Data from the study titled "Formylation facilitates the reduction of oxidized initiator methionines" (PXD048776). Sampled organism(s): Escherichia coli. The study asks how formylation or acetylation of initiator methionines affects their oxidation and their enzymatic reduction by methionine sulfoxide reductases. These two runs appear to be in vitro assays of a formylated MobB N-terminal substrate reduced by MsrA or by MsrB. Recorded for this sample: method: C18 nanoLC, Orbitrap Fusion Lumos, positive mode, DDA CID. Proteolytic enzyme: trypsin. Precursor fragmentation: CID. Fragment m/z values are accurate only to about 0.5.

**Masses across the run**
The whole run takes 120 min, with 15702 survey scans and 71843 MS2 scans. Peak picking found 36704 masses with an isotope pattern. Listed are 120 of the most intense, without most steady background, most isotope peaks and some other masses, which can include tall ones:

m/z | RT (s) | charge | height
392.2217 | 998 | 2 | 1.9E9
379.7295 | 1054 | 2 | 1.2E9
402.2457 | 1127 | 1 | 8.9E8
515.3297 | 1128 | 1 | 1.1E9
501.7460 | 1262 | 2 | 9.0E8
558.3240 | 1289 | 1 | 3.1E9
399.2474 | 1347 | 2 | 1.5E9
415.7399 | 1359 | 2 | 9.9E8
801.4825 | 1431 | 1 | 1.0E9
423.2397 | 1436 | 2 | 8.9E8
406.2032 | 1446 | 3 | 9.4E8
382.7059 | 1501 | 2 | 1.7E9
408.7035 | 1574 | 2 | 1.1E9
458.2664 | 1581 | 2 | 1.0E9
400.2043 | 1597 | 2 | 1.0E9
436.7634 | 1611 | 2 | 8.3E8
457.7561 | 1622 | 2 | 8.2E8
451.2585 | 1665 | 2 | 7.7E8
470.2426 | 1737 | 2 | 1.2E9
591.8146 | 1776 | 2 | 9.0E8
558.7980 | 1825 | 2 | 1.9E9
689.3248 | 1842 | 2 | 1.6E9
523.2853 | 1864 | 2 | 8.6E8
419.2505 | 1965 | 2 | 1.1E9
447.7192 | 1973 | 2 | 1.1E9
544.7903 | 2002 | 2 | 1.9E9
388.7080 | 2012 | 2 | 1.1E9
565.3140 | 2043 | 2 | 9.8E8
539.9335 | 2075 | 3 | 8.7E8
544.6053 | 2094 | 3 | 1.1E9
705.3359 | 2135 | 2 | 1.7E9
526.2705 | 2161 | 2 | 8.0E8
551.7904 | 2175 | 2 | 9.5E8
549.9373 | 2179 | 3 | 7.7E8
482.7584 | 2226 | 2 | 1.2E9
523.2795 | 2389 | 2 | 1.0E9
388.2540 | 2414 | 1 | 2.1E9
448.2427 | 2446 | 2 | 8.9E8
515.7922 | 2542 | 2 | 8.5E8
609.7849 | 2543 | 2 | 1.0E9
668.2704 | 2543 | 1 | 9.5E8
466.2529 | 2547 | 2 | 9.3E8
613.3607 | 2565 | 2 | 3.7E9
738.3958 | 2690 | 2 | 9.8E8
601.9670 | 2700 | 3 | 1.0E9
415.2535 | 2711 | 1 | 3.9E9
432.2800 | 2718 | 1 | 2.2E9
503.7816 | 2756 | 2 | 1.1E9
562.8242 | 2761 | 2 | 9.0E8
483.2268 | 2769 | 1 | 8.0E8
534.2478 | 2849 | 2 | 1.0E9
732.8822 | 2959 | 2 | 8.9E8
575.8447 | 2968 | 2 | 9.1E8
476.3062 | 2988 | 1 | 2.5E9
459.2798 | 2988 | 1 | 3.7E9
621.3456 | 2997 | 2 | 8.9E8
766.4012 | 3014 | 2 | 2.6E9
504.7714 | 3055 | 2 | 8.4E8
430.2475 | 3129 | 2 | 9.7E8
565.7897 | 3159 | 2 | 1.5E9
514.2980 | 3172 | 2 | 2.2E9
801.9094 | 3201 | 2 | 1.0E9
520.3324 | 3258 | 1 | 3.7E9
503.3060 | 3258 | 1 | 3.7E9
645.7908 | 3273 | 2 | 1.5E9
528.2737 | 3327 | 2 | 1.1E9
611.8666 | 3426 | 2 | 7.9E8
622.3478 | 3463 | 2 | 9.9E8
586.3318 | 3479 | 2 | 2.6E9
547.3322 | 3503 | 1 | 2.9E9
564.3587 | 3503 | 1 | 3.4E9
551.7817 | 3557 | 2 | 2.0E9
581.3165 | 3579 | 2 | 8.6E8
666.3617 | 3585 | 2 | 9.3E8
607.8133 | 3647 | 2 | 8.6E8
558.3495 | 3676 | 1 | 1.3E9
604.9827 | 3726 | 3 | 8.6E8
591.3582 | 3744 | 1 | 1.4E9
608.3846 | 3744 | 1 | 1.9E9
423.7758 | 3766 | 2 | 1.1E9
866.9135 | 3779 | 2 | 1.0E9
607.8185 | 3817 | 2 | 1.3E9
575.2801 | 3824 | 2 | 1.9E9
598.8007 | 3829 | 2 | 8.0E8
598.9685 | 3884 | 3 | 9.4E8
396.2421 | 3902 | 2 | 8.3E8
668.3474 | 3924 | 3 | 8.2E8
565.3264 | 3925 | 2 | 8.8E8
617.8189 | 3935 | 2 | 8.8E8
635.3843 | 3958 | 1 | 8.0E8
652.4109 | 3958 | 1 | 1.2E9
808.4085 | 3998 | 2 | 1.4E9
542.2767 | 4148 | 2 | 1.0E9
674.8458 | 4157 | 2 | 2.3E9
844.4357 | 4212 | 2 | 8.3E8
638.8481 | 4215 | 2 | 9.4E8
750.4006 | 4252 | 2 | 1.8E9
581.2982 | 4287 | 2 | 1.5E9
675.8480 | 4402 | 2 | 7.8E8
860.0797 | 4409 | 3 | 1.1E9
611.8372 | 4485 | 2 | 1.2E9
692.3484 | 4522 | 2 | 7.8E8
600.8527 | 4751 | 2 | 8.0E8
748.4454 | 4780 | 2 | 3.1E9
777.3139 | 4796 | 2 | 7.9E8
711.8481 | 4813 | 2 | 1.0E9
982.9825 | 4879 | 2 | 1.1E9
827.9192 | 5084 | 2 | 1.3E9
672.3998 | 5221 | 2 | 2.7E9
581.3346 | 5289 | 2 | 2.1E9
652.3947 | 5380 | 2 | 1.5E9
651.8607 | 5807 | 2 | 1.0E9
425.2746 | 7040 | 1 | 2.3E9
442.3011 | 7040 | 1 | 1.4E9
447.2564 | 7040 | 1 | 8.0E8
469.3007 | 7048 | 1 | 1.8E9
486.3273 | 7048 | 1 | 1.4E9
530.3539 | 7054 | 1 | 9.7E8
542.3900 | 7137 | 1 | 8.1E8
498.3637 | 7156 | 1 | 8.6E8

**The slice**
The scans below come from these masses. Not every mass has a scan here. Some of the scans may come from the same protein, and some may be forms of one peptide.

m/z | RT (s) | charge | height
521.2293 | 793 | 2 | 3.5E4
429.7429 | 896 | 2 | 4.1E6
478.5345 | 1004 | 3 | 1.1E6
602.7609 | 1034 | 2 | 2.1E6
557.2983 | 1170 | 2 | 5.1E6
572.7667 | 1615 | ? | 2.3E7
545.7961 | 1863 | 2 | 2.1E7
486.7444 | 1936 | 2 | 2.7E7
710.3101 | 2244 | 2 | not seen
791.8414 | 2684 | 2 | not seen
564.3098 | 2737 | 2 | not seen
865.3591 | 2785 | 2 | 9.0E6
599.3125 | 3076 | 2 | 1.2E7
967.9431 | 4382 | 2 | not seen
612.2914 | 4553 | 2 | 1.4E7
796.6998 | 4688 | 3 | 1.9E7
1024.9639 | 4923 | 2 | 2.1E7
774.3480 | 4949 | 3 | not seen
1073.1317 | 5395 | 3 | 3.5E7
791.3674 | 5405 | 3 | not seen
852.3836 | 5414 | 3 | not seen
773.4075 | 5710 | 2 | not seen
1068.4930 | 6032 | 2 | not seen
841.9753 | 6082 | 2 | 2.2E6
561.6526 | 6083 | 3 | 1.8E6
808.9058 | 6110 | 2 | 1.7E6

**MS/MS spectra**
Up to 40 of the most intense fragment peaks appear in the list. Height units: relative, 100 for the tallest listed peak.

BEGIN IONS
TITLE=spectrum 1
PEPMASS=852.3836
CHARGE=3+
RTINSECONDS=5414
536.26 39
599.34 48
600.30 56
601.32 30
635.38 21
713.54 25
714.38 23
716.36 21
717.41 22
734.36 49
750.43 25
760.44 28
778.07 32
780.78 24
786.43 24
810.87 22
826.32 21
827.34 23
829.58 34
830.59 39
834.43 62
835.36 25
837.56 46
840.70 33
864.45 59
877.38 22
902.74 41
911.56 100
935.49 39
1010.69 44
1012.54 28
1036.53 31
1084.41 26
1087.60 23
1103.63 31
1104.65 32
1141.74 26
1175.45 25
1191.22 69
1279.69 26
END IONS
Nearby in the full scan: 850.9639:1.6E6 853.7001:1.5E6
Possible sequences:
1) SFASNNIYDYTNETANDVFDVR: 99%
Source protein: Maltoporin (lamB, P02943)
Identified fragments:
y15^2 911.56
b21^2 1191.22
y7 864.45
b7 734.36
b15-18^2 837.56
b18^2 1010.69
y8 935.49
y4 536.26
y9 1036.53
b13^2 760.44
b9 1012.54
b19^2 1084.41
y11 1279.69
b20^2 1141.74
y6 750.43
b10 1175.45
b7-17 717.41
b14^2 810.87
b7-18 716.36
y5 635.38

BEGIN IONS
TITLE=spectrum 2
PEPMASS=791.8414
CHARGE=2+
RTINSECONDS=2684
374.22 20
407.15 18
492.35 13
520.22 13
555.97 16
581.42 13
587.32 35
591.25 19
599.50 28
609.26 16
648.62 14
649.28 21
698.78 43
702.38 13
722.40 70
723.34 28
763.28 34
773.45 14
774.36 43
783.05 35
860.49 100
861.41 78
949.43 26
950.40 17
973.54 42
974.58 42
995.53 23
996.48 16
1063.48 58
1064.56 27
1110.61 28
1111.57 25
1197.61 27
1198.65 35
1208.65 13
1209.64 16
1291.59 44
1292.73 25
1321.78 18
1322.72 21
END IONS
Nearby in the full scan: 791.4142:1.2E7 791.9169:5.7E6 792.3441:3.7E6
Possible sequences:
1) YQDINWDNDNGTK: 99%
Source protein: Maltoporin (lamB, P02943)
Identified fragments:
y9 1063.48
y11 1291.59
precursor-18^2 783.05
y7 763.28
y9 M+1 1064.56
y8 949.43
y11 M+1 1292.73
b3 407.15
y8 M+1 950.40
a4 492.35
b4 520.22

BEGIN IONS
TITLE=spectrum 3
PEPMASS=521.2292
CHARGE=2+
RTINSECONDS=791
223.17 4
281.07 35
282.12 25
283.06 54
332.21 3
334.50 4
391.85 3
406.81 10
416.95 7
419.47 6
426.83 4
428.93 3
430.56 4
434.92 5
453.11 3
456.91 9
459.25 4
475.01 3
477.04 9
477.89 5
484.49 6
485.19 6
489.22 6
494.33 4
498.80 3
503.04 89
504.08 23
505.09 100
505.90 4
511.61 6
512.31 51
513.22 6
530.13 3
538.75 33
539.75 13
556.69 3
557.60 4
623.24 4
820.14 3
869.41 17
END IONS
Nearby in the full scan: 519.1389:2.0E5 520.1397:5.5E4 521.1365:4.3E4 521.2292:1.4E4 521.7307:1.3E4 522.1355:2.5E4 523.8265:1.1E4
Possible sequences:
1) ATDSM[+15.9949]TSQGK: 45%
Source protein: Maltoporin (lamB, P02943), if the peptide is right
Identified fragments:
precursor-18^2 512.31
y8 869.41
y9-18^2 477.04
b6 623.24
y3 332.21

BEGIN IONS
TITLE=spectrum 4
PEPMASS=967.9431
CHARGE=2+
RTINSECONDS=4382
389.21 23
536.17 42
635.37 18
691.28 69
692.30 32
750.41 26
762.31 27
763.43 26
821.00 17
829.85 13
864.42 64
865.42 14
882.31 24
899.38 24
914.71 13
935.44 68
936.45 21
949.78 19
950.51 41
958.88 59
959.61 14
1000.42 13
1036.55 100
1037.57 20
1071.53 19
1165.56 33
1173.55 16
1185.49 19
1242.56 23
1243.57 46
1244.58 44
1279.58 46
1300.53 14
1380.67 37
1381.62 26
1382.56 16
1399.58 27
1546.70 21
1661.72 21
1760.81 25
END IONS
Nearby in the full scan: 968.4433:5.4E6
Against scan 1, this peptide measures about 620.26 Da lighter. Shared peaks include scan 1's y4, y5, y6, y7, y8, y9 and y11.
Possible sequences:
1) IYDYTNETANDVFDVR: 99%
Source protein: Maltoporin (lamB, P02943)
Identified fragments:
y9 1036.55
y12^2 691.28
y8 935.44
y7 864.42
precursor-18^2 958.88
y11 1279.58
y4 536.17
y12 1380.67
y10 1165.56
b12 1399.58
y6 750.41
b15 1760.81
b7 899.38
b7-17 882.31
y3 389.21
y8 M+1 936.45
b14 1661.72
b13 1546.70
y9 M+1 1037.57
b9 1071.53
b10 1185.49
y5 635.37
y14-18^2 821.00
b11 1300.53
y7 M+1 865.42
b8 1000.42
y14^2 829.85

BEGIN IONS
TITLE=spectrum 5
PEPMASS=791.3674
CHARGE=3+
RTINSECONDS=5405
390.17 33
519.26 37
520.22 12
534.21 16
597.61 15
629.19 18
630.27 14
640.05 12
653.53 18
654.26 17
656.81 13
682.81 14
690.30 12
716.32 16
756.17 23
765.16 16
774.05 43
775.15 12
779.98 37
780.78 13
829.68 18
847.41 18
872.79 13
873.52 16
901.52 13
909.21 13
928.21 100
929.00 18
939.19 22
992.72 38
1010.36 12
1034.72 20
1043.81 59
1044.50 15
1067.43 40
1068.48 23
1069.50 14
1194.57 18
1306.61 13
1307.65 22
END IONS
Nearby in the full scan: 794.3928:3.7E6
Possible sequences:
1) WTPIMSTVM[+15.9949]EIGYDNVESQR: 80%
2) WTPIM[+15.9949]STVMEIGYDNVESQR: 10%
Source protein: Maltoporin (lamB, P02943)
Identified fragments, taking the likeliest candidate:
y9 1067.43
y4 519.26
y3 390.17
y9 M+1 1068.48
b5 629.19
y7 847.41
b11^2 653.53
b6 716.32
y9^2 534.21
y15^2 872.79
y8 1010.36
y4 M+1 520.22

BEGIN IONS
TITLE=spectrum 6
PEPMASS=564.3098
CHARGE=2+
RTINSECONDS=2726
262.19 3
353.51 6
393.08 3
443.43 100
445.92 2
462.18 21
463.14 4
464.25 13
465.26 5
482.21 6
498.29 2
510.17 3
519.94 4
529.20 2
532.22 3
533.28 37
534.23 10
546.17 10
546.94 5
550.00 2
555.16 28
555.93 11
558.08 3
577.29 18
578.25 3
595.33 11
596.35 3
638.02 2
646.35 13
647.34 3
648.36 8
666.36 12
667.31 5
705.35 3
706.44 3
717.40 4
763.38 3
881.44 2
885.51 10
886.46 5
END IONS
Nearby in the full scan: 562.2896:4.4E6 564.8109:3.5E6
Possible sequences:
1) ELPAALAPM[+15.9949]AK: 99%
Source protein: L-lactate dehydrogenase (lldD, P33232)
Identified fragments:
y9^2 443.43
y5 533.28
precursor-18^2 555.16
y4 462.18
b6-18 577.29
b5-18 464.25
y6 646.35
b7 666.36
b6 595.33
y9 885.51
y5 M+1 534.23
b7-18 648.36
b5 482.21
y9 M+1 886.46
b7 M+1 667.31
b5-18 M+1 465.26
y4 M+1 463.14
y7 717.40
y6 M+1 647.34
b6-18 M+1 578.25
b6 M+1 596.35
b8 763.38

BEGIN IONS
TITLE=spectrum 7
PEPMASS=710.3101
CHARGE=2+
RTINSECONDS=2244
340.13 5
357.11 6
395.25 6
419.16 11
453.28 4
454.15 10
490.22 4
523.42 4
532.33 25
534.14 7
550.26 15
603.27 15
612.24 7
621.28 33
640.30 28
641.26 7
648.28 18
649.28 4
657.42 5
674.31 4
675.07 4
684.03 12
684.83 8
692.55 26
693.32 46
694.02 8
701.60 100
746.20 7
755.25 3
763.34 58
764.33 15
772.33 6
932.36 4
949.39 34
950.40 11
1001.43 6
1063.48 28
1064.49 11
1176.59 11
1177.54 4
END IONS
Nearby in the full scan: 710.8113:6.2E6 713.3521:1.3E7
Compared with scan 2, the neutral mass is about 163.06 Da lighter. The peaks in common include scan 2's y7, y8 and y9. Moved by the same mass: scan 2's b4 to 357.11 (b3 here).
Possible sequences:
1) QDINWDNDNGTK: 99%
Source protein: Maltoporin (lamB, P02943)
Identified fragments:
precursor-18^2 701.60
y7 763.34
y8 949.39
y9 1063.48
b5-17 640.30
y9^2 532.33
y6 648.28
y7 M+1 764.33
y10 1176.59
y9 M+1 1064.49
y4 419.16
y8 M+1 950.40
b4-17 454.15
b5-17 M+1 641.26
y5 534.14
y7-17 746.20
b6 772.33
b3 357.11
b8 1001.43
b5 657.42
b3-17 340.13
y8-17 932.36
y6 M+1 649.28
b4-18 453.28
y10 M+1 1177.54
b6-17 755.25

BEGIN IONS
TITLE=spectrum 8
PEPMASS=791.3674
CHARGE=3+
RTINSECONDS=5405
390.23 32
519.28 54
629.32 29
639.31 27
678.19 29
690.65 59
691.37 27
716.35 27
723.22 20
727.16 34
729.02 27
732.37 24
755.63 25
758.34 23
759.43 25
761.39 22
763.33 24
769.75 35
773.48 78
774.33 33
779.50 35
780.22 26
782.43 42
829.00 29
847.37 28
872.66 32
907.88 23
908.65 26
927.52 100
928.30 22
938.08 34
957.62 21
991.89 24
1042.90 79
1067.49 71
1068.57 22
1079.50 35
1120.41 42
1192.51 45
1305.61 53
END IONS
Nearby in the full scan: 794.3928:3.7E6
Possible sequences:
1) WTPIMSTVM[+15.9949]EIGYDNVESQR: 98%
Source protein: Maltoporin (lamB, P02943)
Identified fragments:
b16^2 927.52
y18^2 1042.90
y9 1067.49
y4 519.28
b11 1305.61
b10 1192.51
y16^2 938.08
y15^2 872.66
y3 390.23
y14^2 829.00
b5 629.32
y7 847.37
y12^2 729.02
b6 716.35
b13^2 763.33
b17^2 991.89
y6 732.37
y9 M+1 1068.57

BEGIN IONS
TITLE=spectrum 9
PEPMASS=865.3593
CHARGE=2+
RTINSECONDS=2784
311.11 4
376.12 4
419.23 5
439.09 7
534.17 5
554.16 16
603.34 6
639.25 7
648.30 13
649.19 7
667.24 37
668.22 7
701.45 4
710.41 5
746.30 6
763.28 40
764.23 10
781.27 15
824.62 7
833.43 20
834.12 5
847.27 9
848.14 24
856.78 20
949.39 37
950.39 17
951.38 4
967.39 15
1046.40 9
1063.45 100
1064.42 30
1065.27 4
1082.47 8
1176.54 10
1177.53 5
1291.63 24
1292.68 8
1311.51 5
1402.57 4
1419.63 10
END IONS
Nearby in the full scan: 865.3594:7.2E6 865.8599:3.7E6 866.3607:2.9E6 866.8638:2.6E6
Compared with scan 2, this peptide measures about 147.04 Da heavier. Recurring here: that scan's y7, y8, y9 and y11. Shifted by that mass: that scan's b3 to 554.16 (b4 here), b4 to 667.24 (b5 here).
Possible sequences:
1) M[+15.9949]YQDINWDNDNGTK: 99%
Source protein: Maltoporin (lamB, P02943)
Identified fragments:
y9 1063.45
y7 763.28
y8 949.39
b5 667.24
y11 1291.63
b4 554.16
b7 967.39
b6 781.27
y6 648.30
y10 1176.54
y12 1419.63
y9-17 1046.40
y11 M+1 1292.68
b8 1082.47
a5 639.25
b3 439.09
b5 M+1 668.22
y7-17 746.30
y10 M+1 1177.53
y12^2 710.41
y4 419.23
b10 1311.51
y5 534.17
y12-18^2 701.45
b2 311.11
y12-17 1402.57

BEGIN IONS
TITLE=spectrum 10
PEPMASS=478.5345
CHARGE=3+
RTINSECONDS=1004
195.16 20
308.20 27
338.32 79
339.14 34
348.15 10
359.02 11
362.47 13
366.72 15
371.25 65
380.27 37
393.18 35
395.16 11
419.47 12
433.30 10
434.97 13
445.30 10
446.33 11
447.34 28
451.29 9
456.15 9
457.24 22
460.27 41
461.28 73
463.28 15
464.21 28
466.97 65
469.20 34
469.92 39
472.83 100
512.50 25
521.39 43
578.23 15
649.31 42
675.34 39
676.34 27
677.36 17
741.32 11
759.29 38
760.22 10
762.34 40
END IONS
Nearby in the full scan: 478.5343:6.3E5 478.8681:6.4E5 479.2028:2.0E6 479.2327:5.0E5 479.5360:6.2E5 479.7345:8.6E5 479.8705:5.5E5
Possible sequences:
1) DAHSGM[+15.9949]SGPNAAM[+15.9949]R: 99%
Source protein: L-lactate dehydrogenase (lldD, P33232)
Identified fragments:
precursor-18^3 472.83
y6^2 338.32
b8-18^2 371.25
b11^2 521.39
y6 675.34
b8 759.29
b8^2 380.27
y3 393.18
y4 464.21
b6^2 308.20
y10^2 or b11-18^2 512.50
y5 578.23
y7^2 366.72
b8 M+1 760.22

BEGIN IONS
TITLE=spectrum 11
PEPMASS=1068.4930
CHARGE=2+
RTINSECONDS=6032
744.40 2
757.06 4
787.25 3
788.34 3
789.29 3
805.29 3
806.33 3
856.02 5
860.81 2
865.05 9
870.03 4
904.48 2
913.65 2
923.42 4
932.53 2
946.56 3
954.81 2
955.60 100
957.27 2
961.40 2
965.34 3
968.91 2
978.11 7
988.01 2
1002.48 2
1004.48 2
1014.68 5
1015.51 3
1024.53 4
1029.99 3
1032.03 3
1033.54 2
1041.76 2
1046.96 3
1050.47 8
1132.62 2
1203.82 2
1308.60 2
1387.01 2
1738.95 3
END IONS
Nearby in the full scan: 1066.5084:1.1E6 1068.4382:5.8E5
Possible sequences:
1) ILPPFLFHYM[+15.9949]DGGAYSEY: 75%
Source protein: L-lactate dehydrogenase (lldD, P33232), if the peptide is right
Identified fragments:
y16^2 955.60
b15 1738.95
y11 1308.60

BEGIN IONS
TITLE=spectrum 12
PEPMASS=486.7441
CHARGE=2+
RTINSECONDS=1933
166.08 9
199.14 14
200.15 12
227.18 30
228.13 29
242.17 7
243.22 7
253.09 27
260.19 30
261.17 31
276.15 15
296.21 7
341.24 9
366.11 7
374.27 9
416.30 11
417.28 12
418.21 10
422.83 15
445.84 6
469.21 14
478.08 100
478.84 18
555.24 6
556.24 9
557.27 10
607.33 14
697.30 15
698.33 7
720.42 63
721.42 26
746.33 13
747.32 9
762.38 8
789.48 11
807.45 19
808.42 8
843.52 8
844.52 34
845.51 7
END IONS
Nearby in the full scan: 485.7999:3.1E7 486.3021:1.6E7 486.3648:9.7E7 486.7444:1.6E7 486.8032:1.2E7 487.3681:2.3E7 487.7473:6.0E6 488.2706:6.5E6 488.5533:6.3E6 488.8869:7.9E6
Possible sequences:
1) ILDHGAISM[+15.9949]: 99%
Source protein: Maltoporin (lamB, P02943)
Identified fragments:
precursor-18^2 478.08
b7 720.42
b2 227.18
y2 253.09
b7 M+1 721.42
b8 807.45
a2 199.14
b6 607.33
y7 746.33
b8-18 789.48
y1 166.08
b8 M+1 808.42
y3 366.11

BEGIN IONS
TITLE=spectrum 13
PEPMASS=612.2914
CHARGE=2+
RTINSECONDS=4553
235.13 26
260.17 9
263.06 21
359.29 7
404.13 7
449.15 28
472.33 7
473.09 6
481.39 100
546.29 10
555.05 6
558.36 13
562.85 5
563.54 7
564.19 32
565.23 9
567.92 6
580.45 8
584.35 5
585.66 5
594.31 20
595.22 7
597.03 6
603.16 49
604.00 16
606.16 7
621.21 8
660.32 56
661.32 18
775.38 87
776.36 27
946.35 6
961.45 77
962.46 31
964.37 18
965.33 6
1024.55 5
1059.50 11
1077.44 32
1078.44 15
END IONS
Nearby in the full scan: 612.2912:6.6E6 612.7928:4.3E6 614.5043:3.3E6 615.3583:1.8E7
Possible sequences:
1) DFWDGPM[+15.9949]VIK: 99%
Source protein: L-lactate dehydrogenase (lldD, P33232)
Identified fragments:
y8^2 481.39
y7 775.38
y8 961.45
y6 660.32
b4 564.19
b9 1077.44
y8 M+1 962.46
b3 449.15
y7 M+1 776.36
a2 235.13
b2 263.06
y6 M+1 661.32
b8 964.37
b9 M+1 1078.44
b9-18 1059.50
b4 M+1 565.23
y2 260.17
b5 621.21
y8-18^2 472.33
y3 359.29
b8 M+1 965.33
b8-18 946.35

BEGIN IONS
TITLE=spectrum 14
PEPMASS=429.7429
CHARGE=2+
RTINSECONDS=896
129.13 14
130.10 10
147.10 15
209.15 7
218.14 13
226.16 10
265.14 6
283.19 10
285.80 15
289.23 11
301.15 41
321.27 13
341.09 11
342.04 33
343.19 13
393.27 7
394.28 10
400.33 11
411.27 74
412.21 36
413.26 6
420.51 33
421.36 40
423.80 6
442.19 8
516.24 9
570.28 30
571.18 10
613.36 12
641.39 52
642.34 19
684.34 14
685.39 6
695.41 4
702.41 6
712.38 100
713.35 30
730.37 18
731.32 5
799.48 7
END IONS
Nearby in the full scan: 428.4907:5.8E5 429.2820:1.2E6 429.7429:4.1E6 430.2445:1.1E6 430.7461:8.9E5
Possible sequences:
1) RGEVQAAK: 99%
Source protein: L-lactate dehydrogenase (lldD, P33232)
Identified fragments:
b7 712.38
b6 641.39
precursor-18^2 420.51
b7 M+1 713.35
b5 570.28
b6 M+1 642.34
y1 147.10
b5^2 285.80
y7-18 or a7 684.34
a1 or y1-18 129.13
y2 218.14
b6^2 321.27
b3 343.19
a6 613.36
y3 289.23
b5 M+1 571.18
y5 516.24
b4 442.19
y4^2 209.15
y7 702.41
b7-17 695.41

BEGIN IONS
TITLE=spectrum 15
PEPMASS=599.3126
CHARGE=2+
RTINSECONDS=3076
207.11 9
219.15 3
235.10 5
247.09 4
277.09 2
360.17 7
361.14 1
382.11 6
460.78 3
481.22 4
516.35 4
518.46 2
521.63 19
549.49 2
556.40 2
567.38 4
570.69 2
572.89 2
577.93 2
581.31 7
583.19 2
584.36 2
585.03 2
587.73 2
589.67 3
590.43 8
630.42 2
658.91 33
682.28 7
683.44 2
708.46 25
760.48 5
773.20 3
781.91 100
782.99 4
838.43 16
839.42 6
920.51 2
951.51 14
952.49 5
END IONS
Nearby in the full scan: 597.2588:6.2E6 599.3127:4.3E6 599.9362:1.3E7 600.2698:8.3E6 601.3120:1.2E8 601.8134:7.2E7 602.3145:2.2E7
Possible sequences:
1) M[+15.9949]VIGVTEGFTK: 70%
Source protein: Large ribosomal subunit protein uL6 (rplF, P0AG57), if the peptide is right
Identified fragments:
y8 838.43
y9 951.51
precursor-18^2 590.43
b3 360.17
y6 682.28
y5 581.31
y8 M+1 839.42
y9 M+1 952.49
b2 247.09
b5 516.35
a2 219.15
y6 M+1 683.44
b3 M+1 361.14

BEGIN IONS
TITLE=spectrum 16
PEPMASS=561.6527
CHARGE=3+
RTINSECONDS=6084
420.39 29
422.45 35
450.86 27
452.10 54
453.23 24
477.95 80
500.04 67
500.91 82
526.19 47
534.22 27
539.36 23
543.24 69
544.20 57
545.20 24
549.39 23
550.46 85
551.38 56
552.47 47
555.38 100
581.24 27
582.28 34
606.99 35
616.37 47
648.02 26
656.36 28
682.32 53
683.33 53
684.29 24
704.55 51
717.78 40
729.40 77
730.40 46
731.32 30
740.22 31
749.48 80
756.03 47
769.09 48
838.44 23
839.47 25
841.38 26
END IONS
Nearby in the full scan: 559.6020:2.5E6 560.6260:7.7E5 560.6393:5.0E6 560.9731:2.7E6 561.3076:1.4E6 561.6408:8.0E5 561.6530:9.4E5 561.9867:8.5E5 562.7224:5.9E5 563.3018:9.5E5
Possible sequences:
1) ATAGQAGVANLLNLIEK: 90%
Source protein: L-lactate dehydrogenase (lldD, P33232)
Identified fragments:
b11^2 477.95
y6 729.40
b15^2 704.55
b16^2 769.09
y5 616.37
y15^2 756.03
y6 M+1 730.40
b8 656.36
b12^2 534.22
b14^2 648.02
b10 841.38
b7-18 539.36

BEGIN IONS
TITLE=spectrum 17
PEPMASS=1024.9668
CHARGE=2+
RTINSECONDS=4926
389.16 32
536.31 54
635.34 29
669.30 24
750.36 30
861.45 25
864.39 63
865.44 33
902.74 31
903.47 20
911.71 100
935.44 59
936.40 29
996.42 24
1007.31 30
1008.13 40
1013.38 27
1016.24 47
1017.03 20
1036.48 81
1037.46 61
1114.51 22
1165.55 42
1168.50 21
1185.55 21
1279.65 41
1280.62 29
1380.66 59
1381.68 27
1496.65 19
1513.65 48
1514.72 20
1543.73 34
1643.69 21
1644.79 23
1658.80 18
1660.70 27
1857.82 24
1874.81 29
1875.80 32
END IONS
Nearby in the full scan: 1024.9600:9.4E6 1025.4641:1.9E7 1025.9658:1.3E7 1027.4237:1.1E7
Against scan 4, the neutral mass is about 114.05 Da heavier. The peaks in common include scan 4's y5, y6, y7, y8, y9, y10, y11 and y12. Shifted by that mass: scan 4's b7 to 1013.38 (b8 here), b8 to 1114.51 (b9 here), b9 to 1185.55 (b10 here), b12 to 1513.65 (b13 here), b13 to 1660.70 (b14 here).
Possible sequences:
1) NIYDYTNETANDVFDVR: 99%
Source protein: Maltoporin (lamB, P02943)
Identified fragments:
y15^2 911.71
y9 1036.48
y7 864.39
y9 M+1 1037.46
y8 935.44
y12 1380.66
y4 536.31
b13 1513.65
precursor-18^2 1016.24
y10 1165.55
y11 1279.65
y13 1543.73
y7 M+1 865.44
y3 389.16
b16 M+1 1875.80
y6 750.36
y8 M+1 936.40
b16 1874.81
y5 635.34
y11 M+1 1280.62
b8 1013.38
y12 M+1 1381.68
b14 1660.70
b16-17 1857.82
b5 669.30
b8-17 996.42
b14-17 M+1 1644.79
b9 1114.51
b10 1185.55
b14-17 1643.69
b10-17 1168.50
b13 M+1 1514.72
b13-17 1496.65
y14 1658.80

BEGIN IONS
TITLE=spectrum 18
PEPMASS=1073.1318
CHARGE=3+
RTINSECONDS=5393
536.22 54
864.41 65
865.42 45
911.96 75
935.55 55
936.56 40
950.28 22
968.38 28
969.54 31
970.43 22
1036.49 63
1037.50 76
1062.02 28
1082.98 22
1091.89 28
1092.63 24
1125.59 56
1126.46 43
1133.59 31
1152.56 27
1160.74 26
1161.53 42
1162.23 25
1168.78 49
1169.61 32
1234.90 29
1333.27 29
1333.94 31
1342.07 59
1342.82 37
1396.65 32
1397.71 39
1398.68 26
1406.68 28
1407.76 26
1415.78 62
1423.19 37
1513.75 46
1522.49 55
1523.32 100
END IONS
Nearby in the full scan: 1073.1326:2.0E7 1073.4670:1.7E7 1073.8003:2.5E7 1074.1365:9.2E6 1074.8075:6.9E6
Compared with scan 1, the neutral mass is about 662.24 Da heavier. Recurring here: scan 1's y4, y7, y8 and y9. Shifted by that mass, divided by the ion's charge: that scan's b7 to 1396.65 (b15 here), b13^2 to 1091.89 (b21^2 here).
Possible sequences:
1) SSEAGGSSSFASNNIYDYTNETANDVFDVR: 90%
Source protein: Maltoporin (lamB, P02943)
Identified fragments:
y7 864.41
y9 1036.49
y19^2 1125.59
y28^2 or b29^2 1522.49
y8 935.55
y4 536.22
b23-18^2 1168.78
y7 M+1 865.42
y8 M+1 936.56
b15 1396.65
y21^2 or b24^2 1234.90
b11 968.38
b21^2 1091.89
y20^2 1160.74
b11-18 950.28

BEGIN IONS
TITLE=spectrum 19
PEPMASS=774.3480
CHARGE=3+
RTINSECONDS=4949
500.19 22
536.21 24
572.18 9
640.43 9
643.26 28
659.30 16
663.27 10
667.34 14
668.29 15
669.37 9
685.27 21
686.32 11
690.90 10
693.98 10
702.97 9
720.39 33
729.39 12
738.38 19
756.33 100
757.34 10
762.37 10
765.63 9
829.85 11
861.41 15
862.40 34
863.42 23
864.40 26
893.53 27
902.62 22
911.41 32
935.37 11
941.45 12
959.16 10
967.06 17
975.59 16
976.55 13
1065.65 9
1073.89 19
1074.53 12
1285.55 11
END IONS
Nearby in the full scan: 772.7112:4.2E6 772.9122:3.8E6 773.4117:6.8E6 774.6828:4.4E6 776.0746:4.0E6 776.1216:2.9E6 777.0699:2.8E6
Relative to scan 1, the neutral mass is about 234.11 Da lighter. Recurring here: that scan's y4, y7, y8 and y15^2. Shifted by that mass, divided by the ion's charge: that scan's b7 to 500.19 (b5 here), b10 to 941.45 (b8 here), b13^2 to 643.26 (b11^2 here), b14^2 to 693.98 (b12^2 here), b18^2 to 893.53 (b16^2 here).
Possible sequences:
1) ASNNIYDYTNETANDVFDVR: 90%
Source protein: Maltoporin (lamB, P02943)
Identified fragments:
b13-18^2 720.39
y15^2 911.41
b11^2 643.26
b16^2 893.53
y7 864.40
y4 536.21
b5 500.19
b19^2 1073.89
b17^2 967.06
b13^2 729.39
b8 941.45
b11 1285.55
y8 935.37
y14^2 829.85
b6 663.27
b12^2 693.98
y12^2 690.90
y11^2 640.43

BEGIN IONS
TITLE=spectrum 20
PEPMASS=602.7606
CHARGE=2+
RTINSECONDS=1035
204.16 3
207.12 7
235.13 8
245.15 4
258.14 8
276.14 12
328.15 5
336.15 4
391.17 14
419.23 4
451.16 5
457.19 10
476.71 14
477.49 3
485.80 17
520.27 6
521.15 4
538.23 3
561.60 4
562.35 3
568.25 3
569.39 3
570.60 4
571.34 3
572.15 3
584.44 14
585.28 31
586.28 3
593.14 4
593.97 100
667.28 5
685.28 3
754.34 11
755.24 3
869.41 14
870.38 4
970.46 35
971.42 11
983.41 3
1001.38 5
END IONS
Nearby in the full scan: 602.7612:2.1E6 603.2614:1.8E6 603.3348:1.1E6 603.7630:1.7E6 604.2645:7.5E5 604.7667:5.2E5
Possible sequences:
1) YATDSM[+15.9949]TSQGK: 99%
Source protein: Maltoporin (lamB, P02943)
Identified fragments:
precursor-18^2 593.97
y9 970.46
y9^2 485.80
y8 869.41
y9-18^2 476.71
y7 754.34
y9 M+1 971.42
b2 235.13
a2 207.12
b9 1001.38
b4 451.16
y4 419.23
y8 M+1 870.38
b3 336.15
y7 M+1 755.24
y2 204.16
b9-18 983.41
b6 685.28
b5 538.23

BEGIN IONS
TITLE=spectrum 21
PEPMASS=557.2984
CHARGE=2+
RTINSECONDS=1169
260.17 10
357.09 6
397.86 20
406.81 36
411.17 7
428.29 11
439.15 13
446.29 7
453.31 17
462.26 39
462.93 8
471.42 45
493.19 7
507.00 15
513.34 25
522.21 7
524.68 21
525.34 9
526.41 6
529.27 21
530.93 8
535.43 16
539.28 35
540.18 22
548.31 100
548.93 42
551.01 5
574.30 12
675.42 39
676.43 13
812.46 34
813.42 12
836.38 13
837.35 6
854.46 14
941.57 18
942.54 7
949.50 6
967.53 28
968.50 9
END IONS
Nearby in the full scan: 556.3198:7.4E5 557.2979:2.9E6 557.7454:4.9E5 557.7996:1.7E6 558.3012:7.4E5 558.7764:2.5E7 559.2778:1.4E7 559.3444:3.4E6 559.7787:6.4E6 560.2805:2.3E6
Possible sequences:
1) TAEHTQSVLK: 99%
Source protein: Maltoporin (lamB, P02943)
Identified fragments:
precursor-18^2 548.31
y8^2 471.42
y6 675.42
y7^2 406.81
y7 812.46
b9 967.53
y7-18^2 397.86
y8 941.57
y9^2 507.00
b8 854.46
b8-18 836.38
y6 M+1 676.43
b4 439.15
y7 M+1 813.42
y5 574.30
y4-18 428.29
y2 260.17
b9 M+1 968.50
y4 446.29
y8 M+1 942.54
b5-18 522.21
a4 411.17
b9-18 949.50

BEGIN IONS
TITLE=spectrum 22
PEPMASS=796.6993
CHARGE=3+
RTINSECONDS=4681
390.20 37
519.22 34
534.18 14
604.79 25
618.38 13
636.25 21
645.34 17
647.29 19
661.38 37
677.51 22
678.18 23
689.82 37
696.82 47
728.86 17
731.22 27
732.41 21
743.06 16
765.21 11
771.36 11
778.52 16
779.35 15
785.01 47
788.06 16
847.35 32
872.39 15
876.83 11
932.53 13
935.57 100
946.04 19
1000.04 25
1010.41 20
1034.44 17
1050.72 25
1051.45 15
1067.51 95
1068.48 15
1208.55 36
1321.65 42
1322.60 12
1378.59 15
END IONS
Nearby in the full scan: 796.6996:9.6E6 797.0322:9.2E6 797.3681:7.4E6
Relative to scan 8, the neutral mass is about 16.00 Da heavier. The peaks in common include scan 8's y3, y4, y7, y9, y12^2 and y15^2. Shifted by that mass, divided by the ion's charge: that scan's b5 to 645.34, b10 to 1208.55, b11 to 1321.65, b13^2 to 771.36, b16^2 to 935.57.
Possible sequences:
1) WTPIM[+15.9949]STVM[+15.9949]EIGYDNVESQR: 99%
Source protein: Maltoporin (lamB, P02943)
Identified fragments:
b16^2 935.57
y9 1067.51
b11 1321.65
y3 390.20
b11^2 661.38
b12^2 689.82
b10 1208.55
y4 519.22
y7 847.35
b10^2 604.79
b17^2 1000.04
y6 or b6 732.41
y8 1010.41
y16^2 946.04
b5 645.34
y12^2 728.86
b18-18^2 1034.44
y13^2 778.52
b12 1378.59
y15^2 872.39
y9 M+1 1068.48
y18^2 or a9 1051.45
y9^2 534.18
b8 932.53
y5 618.38
b11 M+1 1322.60
b13^2 771.36
b15-18^2 876.83

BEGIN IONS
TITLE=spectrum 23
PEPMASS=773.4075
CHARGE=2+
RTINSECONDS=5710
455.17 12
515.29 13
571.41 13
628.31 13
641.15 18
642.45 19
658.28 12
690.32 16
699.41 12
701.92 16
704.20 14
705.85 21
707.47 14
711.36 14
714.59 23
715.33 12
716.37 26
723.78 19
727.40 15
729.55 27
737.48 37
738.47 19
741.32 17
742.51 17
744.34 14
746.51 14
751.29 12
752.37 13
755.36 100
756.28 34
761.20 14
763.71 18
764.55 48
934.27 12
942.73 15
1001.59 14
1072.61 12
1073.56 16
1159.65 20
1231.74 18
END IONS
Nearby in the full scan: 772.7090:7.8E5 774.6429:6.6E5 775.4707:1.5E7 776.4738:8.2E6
Possible sequences:
1) WGAASSEDLLAVIGR via the M+1 peak: 80%
Source protein: 7-carboxy-7-deazaguanine synthase (queE, P64555), if the peptide is right
Identified fragments:
y11 1159.65
precursor-18^2 763.71
y7 741.32
y5 515.29
y6 628.31
y10 1072.61
b5-18 455.17

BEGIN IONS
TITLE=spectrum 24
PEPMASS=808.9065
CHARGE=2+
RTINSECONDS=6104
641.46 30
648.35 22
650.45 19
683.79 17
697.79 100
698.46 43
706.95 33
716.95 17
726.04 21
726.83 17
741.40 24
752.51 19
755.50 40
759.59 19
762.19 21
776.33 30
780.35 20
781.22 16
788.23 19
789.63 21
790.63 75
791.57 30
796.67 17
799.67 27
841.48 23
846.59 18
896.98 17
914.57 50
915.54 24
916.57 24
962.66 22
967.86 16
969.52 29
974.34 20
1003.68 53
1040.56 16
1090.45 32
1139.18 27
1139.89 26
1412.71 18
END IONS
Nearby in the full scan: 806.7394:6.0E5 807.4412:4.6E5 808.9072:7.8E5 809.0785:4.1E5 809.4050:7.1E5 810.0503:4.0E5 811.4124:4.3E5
Possible sequences:
1) ITLAQQWQAGDSIW: 90%
Source protein: Maltoporin (lamB, P02943)
Identified fragments:
y9 1090.45
y7 776.33
b8 969.52
b7 841.48
y6 648.35
b13 1412.71
b9 1040.56

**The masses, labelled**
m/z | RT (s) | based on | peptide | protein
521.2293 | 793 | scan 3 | ATDSM[+15.9949]TSQGK (only a guess) | lamB, if the peptide is right
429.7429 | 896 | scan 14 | RGEVQAAK | lldD
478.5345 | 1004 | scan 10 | DAHSGM[+15.9949]SGPNAAM[+15.9949]R | lldD
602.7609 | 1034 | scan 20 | YATDSM[+15.9949]TSQGK | lamB
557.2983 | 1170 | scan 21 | TAEHTQSVLK | lamB
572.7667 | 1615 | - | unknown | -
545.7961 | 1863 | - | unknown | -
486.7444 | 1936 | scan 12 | ILDHGAISM[+15.9949] | lamB
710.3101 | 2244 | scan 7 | QDINWDNDNGTK | lamB
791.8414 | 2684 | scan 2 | YQDINWDNDNGTK | lamB
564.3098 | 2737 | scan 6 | ELPAALAPM[+15.9949]AK | lldD
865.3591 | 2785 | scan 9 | M[+15.9949]YQDINWDNDNGTK | lamB
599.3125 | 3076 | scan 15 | M[+15.9949]VIGVTEGFTK (uncertain) | rplF, if the peptide is right
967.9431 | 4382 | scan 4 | IYDYTNETANDVFDVR | lamB
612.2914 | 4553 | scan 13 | DFWDGPM[+15.9949]VIK | lldD
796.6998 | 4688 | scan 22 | WTPIM[+15.9949]STVM[+15.9949]EIGYDNVESQR | lamB
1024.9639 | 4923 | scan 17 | NIYDYTNETANDVFDVR | lamB
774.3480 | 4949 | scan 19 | ASNNIYDYTNETANDVFDVR | lamB
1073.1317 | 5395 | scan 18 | SSEAGGSSSFASNNIYDYTNETANDVFDVR | lamB
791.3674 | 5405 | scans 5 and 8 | WTPIMSTVM[+15.9949]EIGYDNVESQR | lamB
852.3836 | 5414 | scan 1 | SFASNNIYDYTNETANDVFDVR | lamB
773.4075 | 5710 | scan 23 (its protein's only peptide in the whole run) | WGAASSEDLLAVIGR via the M+1 peak (uncertain) | queE, if the peptide is right (rests on one peptide)
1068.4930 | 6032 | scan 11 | ILPPFLFHYM[+15.9949]DGGAYSEY (uncertain) | lldD, if the peptide is right
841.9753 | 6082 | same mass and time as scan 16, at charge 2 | ATAGQAGVANLLNLIEK | lldD
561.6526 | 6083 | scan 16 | ATAGQAGVANLLNLIEK | lldD
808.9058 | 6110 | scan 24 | ITLAQQWQAGDSIW | lamB

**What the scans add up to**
- Scans 1, 2, 4, 5, 7, 8, 9, 12, 17, 18, 19, 20, 21, 22 and 24: 13 peptides of Maltoporin (lamB, P02943). These scans cover residues 171-200, 241-250, 259-269, 297-305, 316-329, 341-360 and 370-383 of its 446 residues. Scan 3 may belong here too.
- Scans 6, 10, 13, 14 and 16: 5 peptides of L-lactate dehydrogenase (lldD, P33232). These scans cover residues 87-94, 167-180, 242-251, 337-353 and 382-392 of its 396 residues. Scan 11 may belong here too.